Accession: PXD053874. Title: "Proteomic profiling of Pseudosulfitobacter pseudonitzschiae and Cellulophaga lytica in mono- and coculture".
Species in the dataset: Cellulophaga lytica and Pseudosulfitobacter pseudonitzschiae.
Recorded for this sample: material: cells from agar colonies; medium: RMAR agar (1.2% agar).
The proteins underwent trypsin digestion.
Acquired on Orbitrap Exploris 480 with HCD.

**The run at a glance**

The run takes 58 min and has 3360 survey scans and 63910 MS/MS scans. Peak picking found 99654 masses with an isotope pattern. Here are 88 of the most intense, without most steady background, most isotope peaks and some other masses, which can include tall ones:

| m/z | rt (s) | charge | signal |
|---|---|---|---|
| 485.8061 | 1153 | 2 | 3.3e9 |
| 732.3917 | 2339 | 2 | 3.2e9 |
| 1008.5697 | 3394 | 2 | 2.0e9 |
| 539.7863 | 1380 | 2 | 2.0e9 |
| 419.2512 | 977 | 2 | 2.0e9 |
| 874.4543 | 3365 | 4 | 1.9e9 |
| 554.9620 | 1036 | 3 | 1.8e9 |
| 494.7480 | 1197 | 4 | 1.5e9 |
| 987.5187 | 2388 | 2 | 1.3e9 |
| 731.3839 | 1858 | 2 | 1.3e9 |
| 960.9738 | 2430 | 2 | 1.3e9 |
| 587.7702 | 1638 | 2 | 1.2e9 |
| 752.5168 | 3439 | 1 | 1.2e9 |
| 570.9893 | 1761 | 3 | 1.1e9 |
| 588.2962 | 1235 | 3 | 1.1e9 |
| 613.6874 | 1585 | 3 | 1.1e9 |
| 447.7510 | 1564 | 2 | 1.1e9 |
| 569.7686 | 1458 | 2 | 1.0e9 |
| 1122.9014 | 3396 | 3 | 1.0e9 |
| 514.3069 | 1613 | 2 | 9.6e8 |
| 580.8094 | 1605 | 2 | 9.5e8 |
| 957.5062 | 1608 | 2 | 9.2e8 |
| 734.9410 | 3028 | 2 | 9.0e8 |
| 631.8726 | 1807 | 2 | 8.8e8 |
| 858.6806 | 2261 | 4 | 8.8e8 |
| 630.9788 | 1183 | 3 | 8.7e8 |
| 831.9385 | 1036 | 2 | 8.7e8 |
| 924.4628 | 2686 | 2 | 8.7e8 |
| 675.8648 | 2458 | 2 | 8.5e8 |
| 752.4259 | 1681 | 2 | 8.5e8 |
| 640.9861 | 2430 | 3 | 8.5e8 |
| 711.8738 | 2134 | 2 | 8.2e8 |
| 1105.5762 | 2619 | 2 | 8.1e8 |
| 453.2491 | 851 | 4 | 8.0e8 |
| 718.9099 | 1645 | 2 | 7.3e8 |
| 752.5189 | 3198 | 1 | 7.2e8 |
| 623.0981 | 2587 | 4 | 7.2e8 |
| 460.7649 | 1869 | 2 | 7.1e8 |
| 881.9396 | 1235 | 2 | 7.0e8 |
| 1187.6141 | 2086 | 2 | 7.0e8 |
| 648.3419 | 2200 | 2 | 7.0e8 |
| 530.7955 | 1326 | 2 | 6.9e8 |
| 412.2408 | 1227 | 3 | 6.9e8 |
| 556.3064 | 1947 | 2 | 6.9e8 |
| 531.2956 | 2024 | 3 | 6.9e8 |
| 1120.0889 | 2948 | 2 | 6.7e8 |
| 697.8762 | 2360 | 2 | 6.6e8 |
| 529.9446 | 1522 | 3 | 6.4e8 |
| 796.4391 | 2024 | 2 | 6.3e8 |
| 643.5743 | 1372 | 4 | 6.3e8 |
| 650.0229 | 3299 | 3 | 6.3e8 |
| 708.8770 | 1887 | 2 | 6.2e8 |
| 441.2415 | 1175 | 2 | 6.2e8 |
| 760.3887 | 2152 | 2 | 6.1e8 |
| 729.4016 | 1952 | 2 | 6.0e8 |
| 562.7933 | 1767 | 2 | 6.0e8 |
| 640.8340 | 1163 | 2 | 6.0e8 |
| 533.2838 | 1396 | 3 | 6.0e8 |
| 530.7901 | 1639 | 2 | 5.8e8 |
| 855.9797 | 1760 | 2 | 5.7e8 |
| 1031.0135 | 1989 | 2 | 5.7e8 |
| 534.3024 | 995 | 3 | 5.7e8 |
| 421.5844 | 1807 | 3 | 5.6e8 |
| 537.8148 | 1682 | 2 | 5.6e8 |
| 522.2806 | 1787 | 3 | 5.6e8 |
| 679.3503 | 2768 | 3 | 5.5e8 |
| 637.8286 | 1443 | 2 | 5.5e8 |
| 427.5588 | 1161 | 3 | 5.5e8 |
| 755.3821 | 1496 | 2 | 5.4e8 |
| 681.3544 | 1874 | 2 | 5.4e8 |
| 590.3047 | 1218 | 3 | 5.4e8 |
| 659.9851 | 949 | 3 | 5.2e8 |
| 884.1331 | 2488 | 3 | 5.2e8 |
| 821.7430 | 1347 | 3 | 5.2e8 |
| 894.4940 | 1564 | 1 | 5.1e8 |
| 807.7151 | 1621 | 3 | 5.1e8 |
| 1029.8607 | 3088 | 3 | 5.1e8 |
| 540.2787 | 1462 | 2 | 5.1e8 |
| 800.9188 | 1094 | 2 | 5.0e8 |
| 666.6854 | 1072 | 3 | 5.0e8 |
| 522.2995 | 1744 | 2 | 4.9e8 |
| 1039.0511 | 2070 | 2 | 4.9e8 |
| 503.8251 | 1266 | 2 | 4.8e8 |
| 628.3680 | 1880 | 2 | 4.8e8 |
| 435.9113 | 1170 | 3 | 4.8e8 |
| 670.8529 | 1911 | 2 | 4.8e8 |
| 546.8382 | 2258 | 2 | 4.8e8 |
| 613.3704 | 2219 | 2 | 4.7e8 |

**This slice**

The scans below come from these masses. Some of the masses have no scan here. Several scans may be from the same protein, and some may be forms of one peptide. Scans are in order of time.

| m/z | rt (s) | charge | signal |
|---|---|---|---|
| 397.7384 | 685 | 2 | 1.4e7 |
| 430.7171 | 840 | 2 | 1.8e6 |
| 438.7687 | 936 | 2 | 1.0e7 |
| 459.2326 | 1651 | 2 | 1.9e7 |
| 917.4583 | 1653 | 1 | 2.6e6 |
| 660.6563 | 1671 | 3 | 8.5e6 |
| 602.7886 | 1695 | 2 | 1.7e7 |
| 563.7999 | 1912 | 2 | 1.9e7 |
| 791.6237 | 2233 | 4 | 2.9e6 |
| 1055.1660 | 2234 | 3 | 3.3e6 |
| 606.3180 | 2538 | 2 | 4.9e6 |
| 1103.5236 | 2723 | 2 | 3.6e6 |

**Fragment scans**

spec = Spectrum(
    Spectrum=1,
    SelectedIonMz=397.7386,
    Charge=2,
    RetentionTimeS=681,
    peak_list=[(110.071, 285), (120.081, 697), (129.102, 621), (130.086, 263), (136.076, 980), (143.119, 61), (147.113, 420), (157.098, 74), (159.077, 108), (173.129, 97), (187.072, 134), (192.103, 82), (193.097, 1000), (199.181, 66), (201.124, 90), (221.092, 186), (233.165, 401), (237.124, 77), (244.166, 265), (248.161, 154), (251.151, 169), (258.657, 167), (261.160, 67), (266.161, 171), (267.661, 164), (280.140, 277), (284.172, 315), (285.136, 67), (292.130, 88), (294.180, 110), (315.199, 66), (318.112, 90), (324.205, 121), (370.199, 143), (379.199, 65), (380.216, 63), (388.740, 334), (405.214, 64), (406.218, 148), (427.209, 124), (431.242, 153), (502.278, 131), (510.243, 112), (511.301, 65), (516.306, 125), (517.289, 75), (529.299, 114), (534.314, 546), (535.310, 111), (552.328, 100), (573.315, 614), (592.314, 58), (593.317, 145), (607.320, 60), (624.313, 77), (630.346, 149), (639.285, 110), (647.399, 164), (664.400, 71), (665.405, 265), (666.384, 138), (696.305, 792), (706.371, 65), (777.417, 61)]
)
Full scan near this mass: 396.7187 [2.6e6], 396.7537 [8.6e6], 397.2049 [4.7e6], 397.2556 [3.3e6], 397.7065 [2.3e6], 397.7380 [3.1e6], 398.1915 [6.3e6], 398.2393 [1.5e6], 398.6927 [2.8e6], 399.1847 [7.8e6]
Possible sequences: not identified

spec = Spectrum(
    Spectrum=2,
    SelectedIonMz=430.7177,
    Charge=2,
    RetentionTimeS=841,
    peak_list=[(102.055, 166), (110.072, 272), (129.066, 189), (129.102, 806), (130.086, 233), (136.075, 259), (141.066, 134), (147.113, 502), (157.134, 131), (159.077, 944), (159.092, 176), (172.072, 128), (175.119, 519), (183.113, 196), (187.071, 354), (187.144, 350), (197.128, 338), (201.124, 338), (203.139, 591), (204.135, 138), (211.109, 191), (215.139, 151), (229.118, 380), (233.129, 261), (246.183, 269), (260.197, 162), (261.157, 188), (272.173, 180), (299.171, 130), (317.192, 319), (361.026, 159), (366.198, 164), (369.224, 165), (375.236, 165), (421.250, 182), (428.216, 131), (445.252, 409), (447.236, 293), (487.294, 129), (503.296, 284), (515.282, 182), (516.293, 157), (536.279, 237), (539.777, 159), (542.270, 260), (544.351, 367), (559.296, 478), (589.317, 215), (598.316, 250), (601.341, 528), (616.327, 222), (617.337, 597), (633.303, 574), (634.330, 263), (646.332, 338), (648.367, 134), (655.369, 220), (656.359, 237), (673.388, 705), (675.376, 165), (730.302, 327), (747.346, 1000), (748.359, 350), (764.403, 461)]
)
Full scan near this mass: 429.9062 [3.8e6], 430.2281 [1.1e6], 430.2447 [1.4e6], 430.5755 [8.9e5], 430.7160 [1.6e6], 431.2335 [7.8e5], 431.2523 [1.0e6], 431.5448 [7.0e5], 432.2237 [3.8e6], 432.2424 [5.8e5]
Possible sequences: {"INGEWNK": "80%"}
Peak assignments: 747.346 [y6]; 129.102 [y1-H2O]; 633.303 [y5]; 147.113 [y1]; 447.236 [y3]; 130.086 [y1-NH3]; 211.109 [b2-NH3]; 261.157 [y2]; 159.092 [immonium W]; 102.055 [immonium E]
Probable co-eluting peptide: KSGEITLNGAAAR [z=3] - 175.119 [y1]; 317.192 [y3]; 445.252 [y5]; 515.282 [b5]; 559.296 [y6]

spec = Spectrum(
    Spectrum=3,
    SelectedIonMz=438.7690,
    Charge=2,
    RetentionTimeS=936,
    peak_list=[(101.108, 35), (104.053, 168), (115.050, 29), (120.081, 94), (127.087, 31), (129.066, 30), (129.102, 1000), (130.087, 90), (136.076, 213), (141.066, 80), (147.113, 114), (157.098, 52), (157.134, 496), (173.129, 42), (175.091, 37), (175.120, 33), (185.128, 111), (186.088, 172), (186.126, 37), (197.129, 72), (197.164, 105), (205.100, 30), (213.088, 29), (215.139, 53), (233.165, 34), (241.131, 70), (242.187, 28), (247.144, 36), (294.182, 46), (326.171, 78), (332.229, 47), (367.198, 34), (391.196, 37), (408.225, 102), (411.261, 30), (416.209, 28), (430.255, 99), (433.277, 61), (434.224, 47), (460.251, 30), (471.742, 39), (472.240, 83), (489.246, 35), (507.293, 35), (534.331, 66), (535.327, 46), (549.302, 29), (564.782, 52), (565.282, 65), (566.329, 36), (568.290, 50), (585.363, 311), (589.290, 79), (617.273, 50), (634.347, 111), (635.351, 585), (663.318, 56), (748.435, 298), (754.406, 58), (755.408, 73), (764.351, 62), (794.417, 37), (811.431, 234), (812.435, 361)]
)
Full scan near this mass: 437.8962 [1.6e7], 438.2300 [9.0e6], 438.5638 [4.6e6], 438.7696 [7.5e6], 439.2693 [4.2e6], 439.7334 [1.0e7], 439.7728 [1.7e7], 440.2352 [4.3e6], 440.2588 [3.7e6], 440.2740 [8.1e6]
Possible sequences: {"KIGAVNFK": "99%"}
Peak assignments: 129.102 [y1-H2O]; 635.351 [y6]; 748.435 [y7]; 147.113 [y1]; 408.225 [y3]; 430.255 [precursor-NH3++]; 120.081 [immonium F]; 130.087 [y1-NH3]; 294.182 [y2]; 391.196 [y3-NH3]; 566.329 [b6-NH3]; 101.108 [a1]; 507.293 [y4]; 242.187 [b2]

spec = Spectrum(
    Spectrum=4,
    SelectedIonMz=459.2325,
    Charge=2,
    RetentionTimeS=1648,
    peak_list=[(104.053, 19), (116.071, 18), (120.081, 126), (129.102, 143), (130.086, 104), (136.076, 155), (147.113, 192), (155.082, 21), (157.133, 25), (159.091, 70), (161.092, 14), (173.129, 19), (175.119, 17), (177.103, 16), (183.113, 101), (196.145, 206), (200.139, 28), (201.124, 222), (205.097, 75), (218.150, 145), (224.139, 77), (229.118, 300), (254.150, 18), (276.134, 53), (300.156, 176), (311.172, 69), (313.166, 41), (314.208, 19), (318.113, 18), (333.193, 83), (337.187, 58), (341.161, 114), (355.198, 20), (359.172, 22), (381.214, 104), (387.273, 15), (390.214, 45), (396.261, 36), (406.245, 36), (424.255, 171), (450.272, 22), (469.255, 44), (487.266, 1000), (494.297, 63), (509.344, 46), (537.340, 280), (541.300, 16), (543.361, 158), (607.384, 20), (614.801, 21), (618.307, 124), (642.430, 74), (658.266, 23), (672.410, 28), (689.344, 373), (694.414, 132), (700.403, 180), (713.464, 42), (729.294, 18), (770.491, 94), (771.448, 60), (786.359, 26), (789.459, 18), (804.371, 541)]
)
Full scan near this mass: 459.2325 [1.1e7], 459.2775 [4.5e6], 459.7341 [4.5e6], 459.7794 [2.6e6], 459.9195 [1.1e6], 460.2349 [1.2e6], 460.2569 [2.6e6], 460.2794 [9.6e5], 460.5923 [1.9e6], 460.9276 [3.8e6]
Possible sequences: {"LDAMPGWK": "99%"}
Peak assignments: 487.266 [y4]; 804.371 [y7]; 689.344 [y6]; 229.118 [b2]; 201.124 [a2]; 147.113 [y1]; 300.156 [b3]; 129.102 [y1-H2O]; 618.307 [y5]; 341.161 [internal PGW]; 130.086 [y1-NH3]; 333.193 [y2]; 159.091 [immonium W]; 390.214 [y3]; 469.255 [y4-H2O]; 786.359 [y7-H2O]; 155.082 [internal PG]; 104.053 [immonium M]; 318.113 [internal DAM]
Probable co-eluting peptide: FGAVGVIVR [z=2] - 175.119 [y1]; 205.097 [b2]; 276.134 [b3]; 387.273 [y3]; 543.361 [y5]; 642.430 [y6]; 713.464 [y7]; 770.491 [y8]

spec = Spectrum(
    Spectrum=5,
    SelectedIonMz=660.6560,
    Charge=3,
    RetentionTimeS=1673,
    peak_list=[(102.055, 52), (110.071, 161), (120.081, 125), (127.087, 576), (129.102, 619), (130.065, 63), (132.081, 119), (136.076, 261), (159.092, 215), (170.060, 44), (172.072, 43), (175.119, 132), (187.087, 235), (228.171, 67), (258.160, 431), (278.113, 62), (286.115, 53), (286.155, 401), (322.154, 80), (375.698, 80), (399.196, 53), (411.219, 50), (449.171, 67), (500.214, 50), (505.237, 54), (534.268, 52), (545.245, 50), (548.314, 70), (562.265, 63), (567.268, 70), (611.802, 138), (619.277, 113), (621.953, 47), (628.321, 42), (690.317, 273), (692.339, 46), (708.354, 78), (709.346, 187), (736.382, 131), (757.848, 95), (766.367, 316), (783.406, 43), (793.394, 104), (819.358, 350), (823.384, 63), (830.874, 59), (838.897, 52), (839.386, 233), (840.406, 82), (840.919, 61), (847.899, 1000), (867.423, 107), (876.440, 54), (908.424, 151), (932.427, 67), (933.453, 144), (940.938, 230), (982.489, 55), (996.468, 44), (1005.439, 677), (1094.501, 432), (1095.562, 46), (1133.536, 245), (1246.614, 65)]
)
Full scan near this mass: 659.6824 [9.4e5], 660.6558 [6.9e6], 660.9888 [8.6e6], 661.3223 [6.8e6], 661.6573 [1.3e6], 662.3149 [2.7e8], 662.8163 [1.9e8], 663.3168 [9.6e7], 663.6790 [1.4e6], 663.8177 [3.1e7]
Possible sequences: {"VWYNGNLKWEANNSER": "90%"}
Peak assignments: 847.899 [y14++]; 1005.439 [y8]; 258.160 [a2]; 286.155 [b2]; 819.358 [y7]; 766.367 [y13++]; 690.317 [y6]; 136.076 [immonium Y]; 1133.536 [y9]; 839.386 [y14-NH3++]; 940.938 [y15++]; 159.092 [immonium W]; 709.346 [y12++]; 175.119 [y1]; 619.277 [y5]; 757.848 [y13-NH3++]; 567.268 [y9++]; 932.427 [y15-NH3++]; 1246.614 [y10]; 278.113 [internal YN]; 505.237 [y4]; 286.115 [internal NGN]; 399.196 [internal NGNL]; 102.055 [immonium E]; 838.897 [b14++]; 172.072 [internal NG]

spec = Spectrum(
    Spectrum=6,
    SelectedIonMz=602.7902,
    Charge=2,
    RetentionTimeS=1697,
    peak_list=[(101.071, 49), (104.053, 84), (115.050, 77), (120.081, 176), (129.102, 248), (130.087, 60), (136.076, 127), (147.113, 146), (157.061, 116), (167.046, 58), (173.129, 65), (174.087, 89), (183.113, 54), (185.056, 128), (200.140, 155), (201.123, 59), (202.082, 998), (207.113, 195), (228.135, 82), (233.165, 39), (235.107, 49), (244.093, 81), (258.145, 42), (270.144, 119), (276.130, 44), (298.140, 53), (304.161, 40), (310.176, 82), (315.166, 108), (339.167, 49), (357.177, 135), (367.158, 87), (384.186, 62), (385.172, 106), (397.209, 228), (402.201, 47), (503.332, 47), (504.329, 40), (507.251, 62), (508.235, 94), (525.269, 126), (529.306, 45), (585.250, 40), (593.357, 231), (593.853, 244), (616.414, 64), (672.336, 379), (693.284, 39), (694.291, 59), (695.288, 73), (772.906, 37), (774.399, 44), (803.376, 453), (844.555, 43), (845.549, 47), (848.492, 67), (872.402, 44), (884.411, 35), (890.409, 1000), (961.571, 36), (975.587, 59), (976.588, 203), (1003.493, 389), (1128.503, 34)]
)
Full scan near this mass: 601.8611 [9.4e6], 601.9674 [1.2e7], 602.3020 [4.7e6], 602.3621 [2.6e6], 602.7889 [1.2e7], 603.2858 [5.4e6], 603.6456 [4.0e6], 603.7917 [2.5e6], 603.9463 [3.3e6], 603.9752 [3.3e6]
Possible sequences: {"SNLSMFQSYK": "99%"}
Peak assignments: 890.409 [y7]; 202.082 [b2]; 803.376 [y6]; 1003.493 [y8]; 672.336 [y5]; 129.102 [y1-H2O]; 397.209 [y3]; 120.081 [immonium F]; 200.140 [internal NL-CO]; 147.113 [y1]; 185.056 [b2-NH3]; 136.076 [immonium Y]; 525.269 [y4]; 315.166 [b3]; 385.172 [b4-NH3]; 174.087 [a2]; 104.053 [immonium M]; 228.135 [internal NL]; 310.176 [y2]; 173.129 [internal LS-CO]; 384.186 [b4-H2O]; 130.087 [y1-NH3]; 201.123 [internal LS]; 183.113 [internal LS-H2O]; 298.140 [b3-NH3]; 101.071 [immonium Q]; 402.201 [b4]; 872.402 [y7-H2O]

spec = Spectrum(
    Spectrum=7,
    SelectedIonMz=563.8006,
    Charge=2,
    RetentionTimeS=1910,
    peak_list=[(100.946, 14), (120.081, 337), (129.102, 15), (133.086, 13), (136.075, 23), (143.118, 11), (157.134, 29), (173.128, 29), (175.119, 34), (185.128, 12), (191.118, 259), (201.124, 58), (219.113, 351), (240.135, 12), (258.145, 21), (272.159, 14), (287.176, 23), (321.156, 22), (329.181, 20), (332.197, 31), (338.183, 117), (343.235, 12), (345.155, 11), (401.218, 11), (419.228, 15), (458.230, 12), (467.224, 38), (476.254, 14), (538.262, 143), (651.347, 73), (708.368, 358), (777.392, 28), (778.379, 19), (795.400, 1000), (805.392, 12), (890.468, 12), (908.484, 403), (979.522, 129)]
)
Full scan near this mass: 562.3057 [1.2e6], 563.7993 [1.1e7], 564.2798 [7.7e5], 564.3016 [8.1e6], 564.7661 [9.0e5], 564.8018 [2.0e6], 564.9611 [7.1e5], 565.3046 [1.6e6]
Possible sequences: {"FAISGLAEYR": "99%"}
Peak assignments: 795.400 [y7]; 908.484 [y8]; 708.368 [y6]; 219.113 [b2]; 120.081 [immonium F]; 191.118 [a2]; 538.262 [y4]; 979.522 [y9]; 338.183 [y2]; 651.347 [y5]; 201.124 [internal IS]; 467.224 [y3]; 175.119 [y1]; 332.197 [b3]; 173.128 [internal IS-CO]; 157.134 [internal AI-CO]; 777.392 [y7-H2O]; 136.075 [immonium Y]; 321.156 [y2-NH3]; 258.145 [internal ISG]; 329.181 [internal AISG]; 778.379 [y7-NH3]; 419.228 [b4]; 272.159 [internal AIS]; 476.254 [b5]; 240.135 [internal ISG-H2O]; 185.128 [internal AI]; 890.468 [y8-H2O]; 401.218 [b4-H2O]

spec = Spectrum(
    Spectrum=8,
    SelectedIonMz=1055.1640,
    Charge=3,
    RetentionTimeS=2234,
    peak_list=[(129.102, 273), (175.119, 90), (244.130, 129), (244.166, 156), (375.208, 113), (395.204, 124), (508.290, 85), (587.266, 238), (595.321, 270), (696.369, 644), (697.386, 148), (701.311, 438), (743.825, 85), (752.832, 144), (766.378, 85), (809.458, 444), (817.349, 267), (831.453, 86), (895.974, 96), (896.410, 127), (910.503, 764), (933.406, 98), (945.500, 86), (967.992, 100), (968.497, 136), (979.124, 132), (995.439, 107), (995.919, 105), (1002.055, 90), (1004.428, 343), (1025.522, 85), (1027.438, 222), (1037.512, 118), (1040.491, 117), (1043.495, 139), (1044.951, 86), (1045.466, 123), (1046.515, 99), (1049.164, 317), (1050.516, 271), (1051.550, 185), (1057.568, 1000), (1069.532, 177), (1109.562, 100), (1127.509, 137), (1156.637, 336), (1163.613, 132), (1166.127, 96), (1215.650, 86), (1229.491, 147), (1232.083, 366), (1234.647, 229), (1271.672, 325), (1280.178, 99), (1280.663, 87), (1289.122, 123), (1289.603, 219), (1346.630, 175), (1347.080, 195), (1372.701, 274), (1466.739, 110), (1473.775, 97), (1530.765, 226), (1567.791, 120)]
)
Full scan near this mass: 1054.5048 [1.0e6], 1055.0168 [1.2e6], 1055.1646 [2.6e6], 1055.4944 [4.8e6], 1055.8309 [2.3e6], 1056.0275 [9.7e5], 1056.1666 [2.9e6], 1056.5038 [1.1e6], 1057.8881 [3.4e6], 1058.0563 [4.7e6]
Possible sequences: {"LDDKDNPNDSDKFEGTTDVFTLTSLYGR": "99%"}
Peak assignments: 1057.568 [y9]; 910.503 [y8]; 696.369 [y6]; 809.458 [y7]; 701.311 [b6]; 1232.083 [y22++]; 1004.428 [b18++]; 1156.637 [y10]; 1271.672 [y11]; 1049.164 [precursor-H2O+++]; 1372.701 [y12]; 595.321 [y5]; 817.349 [b14++]; 587.266 [b5]; 1530.765 [y14]; 1027.438 [b9]; 1346.630 [y24++]; 1229.491 [b11]; 752.832 [b13++]; 1127.509 [b20++]; 968.497 [y17++ iso1]; 979.124 [y26+++]; 244.130 [internal DK]; 395.204 [y3]; 1289.122 [y23++]; 1045.466 [b19-NH3++]; 995.439 [b18-H2O++]; 995.919 [b18-NH3++]; 967.992 [y17++]; 1473.775 [y13]; 175.119 [y1]; 1044.951 [b19-H2O++]; 1025.522 [y18++]; 743.825 [b13-H2O++]; 508.290 [y4]
Probable co-eluting peptide: VGDAAQTTMALGLNYEVMPK [z=2] - 244.166 [y2]; 375.208 [y3]; 766.378 [y6]; 1163.613 [y10]; 1234.647 [y11]; 1466.739 [y13]; 1567.791 [y14]

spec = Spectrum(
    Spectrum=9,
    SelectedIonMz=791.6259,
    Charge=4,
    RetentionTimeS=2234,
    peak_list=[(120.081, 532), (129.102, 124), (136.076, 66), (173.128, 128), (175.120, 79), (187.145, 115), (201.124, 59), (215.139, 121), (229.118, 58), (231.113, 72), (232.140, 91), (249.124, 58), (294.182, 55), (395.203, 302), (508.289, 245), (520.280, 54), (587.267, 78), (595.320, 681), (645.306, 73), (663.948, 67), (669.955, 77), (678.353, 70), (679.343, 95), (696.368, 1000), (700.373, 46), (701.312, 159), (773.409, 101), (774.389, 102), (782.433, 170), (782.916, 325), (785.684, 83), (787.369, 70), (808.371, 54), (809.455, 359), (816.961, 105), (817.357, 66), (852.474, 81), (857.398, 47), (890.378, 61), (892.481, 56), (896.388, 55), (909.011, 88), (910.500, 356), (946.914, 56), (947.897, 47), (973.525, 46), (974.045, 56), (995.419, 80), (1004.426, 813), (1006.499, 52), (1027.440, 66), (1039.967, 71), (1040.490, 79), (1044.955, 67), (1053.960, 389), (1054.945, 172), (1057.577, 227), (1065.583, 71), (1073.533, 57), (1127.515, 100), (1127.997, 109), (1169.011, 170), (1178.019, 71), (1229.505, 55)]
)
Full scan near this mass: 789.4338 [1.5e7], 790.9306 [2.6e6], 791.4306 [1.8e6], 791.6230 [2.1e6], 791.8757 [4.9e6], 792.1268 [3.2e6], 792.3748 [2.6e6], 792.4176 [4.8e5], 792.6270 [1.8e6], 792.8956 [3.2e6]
Same neutral mass as scan 8, at another charge and at about the same time. Recurring here: that scan's y1, y3, y4, y5, y6, y7, y8 and y9.
Possible sequences: {"LDDKDNPNDSDKFEGTTDVFTLTSLYGR": "99%"}
Peak assignments: 696.368 [y6]; 1004.426 [b18++]; 595.320 [y5]; 120.081 [immonium F]; 1053.960 [b19++]; 809.455 [y7]; 910.500 [y8]; 395.203 [y3]; 508.289 [y4]; 1057.577 [y9]; 1169.011 [b21-H2O++]; 701.312 [b6]; 215.139 [internal TL]; 187.145 [internal TL-CO]; 679.343 [y6-NH3]; 232.140 [y2]; 785.684 [b21+++]; 995.419 [b18-H2O++]; 175.120 [y1]; 587.267 [b5]; 669.955 [b18+++]; 231.113 [internal FT-H2O]; 1178.019 [b21++]; 787.369 [precursor-NH3++++]; 678.353 [y6-H2O]; 1044.955 [b19-H2O++]; 817.357 [b14++]; 136.076 [immonium Y]; 1027.440 [b9]; 201.124 [a2]; 229.118 [b2]; 249.124 [internal FT]; 946.914 [b17++]; 892.481 [y8-H2O]; 896.388 [b16++]; 1229.505 [b11]; 520.280 [y9-H2O++]

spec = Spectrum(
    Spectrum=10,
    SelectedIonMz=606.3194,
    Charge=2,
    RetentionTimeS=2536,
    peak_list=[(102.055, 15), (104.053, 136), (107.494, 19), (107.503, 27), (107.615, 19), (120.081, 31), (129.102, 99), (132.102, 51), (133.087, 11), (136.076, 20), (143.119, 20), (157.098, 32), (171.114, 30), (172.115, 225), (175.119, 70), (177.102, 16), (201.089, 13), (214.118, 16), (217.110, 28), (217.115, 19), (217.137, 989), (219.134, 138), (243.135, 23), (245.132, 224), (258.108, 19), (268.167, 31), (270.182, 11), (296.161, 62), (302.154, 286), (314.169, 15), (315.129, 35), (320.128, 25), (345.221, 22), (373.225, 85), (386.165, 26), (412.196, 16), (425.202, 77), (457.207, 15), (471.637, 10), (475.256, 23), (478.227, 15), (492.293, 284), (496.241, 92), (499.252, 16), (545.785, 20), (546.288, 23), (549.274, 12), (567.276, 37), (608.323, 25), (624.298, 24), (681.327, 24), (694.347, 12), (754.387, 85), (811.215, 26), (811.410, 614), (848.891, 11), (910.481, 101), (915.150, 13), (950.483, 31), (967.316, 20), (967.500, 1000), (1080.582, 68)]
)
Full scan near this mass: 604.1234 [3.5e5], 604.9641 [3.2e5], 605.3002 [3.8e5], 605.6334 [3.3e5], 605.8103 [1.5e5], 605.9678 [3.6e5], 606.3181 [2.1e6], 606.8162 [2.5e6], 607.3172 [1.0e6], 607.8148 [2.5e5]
Possible sequences: {"MIGVGFDFGLR": "99%"}
Peak assignments: 967.500 [y9]; 217.137 [a2]; 811.410 [y7]; 302.154 [b3]; 492.293 [y4]; 245.132 [b2]; 104.053 [immonium M]; 910.481 [y8]; 129.102 [internal GV-CO]; 754.387 [y6]; 175.119 [y1]; 1080.582 [y10]; 157.098 [internal GV]; 120.081 [immonium F]; 171.114 [internal IG]; 345.221 [y3]; 143.119 [internal IG-CO]; 214.118 [internal GVG]; 270.182 [internal IGV]

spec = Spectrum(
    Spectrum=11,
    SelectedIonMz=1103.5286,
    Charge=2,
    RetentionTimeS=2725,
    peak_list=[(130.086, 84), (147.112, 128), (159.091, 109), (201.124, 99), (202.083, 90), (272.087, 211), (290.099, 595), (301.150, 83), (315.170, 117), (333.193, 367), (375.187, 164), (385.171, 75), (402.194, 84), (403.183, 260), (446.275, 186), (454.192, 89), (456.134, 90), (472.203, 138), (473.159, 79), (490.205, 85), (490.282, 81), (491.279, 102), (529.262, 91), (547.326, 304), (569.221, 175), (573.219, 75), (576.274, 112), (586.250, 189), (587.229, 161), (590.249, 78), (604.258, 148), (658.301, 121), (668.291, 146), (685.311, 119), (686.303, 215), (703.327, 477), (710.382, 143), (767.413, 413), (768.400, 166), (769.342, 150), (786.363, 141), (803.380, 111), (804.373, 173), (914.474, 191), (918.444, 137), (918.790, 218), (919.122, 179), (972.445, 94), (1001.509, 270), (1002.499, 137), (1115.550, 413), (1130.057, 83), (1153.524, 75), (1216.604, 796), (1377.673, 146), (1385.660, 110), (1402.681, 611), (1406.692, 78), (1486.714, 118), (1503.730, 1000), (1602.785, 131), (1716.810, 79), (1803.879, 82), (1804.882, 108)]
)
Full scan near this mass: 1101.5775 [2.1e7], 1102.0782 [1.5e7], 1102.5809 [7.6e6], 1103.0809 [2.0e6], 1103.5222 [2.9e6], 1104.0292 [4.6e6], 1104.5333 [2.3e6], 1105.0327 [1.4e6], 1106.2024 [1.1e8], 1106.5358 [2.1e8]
Possible sequences: {"SSDLSNVTWTNSFGYTLWK": "99%"}
Peak assignments: 1503.730 [y12]; 1216.604 [y10]; 1402.681 [y11]; 290.099 [b3]; 703.327 [b7]; 1115.550 [y9]; 767.413 [y6]; 333.193 [y2]; 547.326 [y4]; 1001.509 [y8]; 403.183 [b4]; 686.303 [b7-NH3]; 272.087 [b3-H2O]; 914.474 [y7]; 586.250 [b6-H2O]; 446.275 [y3]; 804.373 [b8]; 375.187 [a4]; 587.229 [b6-NH3]; 604.258 [b6]; 710.382 [y5]; 786.363 [b8-H2O]; 472.203 [b5-H2O]; 1602.785 [y13]; 147.112 [y1]; 685.311 [b7-H2O]; 1486.714 [y12-NH3]; 1385.660 [y11-NH3]; 159.091 [immonium W]; 1804.882 [y15 iso1]; 201.124 [internal LS]; 972.445 [b9-H2O]; 202.083 [internal SN]; 130.086 [y1-NH3]; 301.150 [internal SNV]; 1803.879 [y15]; 385.171 [b4-H2O]

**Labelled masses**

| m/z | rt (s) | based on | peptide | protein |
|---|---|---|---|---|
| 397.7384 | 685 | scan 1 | no label | - |
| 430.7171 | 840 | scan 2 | INGEWNK (uncertain) | Lipoprotein (F0RFR5), if the peptide is right |
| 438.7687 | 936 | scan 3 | KIGAVNFK | DUF3078 domain-containing protein (F0R9L2) |
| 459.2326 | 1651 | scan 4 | LDAMPGWK | DUF3078 domain-containing protein (F0R9L2) |
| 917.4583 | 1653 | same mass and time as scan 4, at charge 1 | LDAMPGWK | DUF3078 domain-containing protein (F0R9L2) |
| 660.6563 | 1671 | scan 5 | VWYNGNLKWEANNSER | Lipoprotein (F0RFR5) |
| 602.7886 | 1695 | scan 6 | SNLSMFQSYK | DUF3078 domain-containing protein (F0R9L2) |
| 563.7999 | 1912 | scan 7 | FAISGLAEYR | DUF3078 domain-containing protein (F0R9L2) |
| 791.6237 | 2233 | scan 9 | LDDKDNPNDSDKFEGTTDVFTLTSLYGR | DUF3078 domain-containing protein (F0R9L2) |
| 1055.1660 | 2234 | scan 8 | LDDKDNPNDSDKFEGTTDVFTLTSLYGR | DUF3078 domain-containing protein (F0R9L2) |
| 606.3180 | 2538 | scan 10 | MIGVGFDFGLR | DUF3078 domain-containing protein (F0R9L2) |
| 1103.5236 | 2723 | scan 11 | SSDLSNVTWTNSFGYTLWK | DUF3078 domain-containing protein (F0R9L2) |

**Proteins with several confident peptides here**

- Scans 3, 4, 6, 7, 8, 9, 10 and 11: 7 peptides of DUF3078 domain-containing protein (Celly_1520, F0R9L2). These scans cover residues 50-57, 117-144, 150-159 and 221-268 of its 308 residues.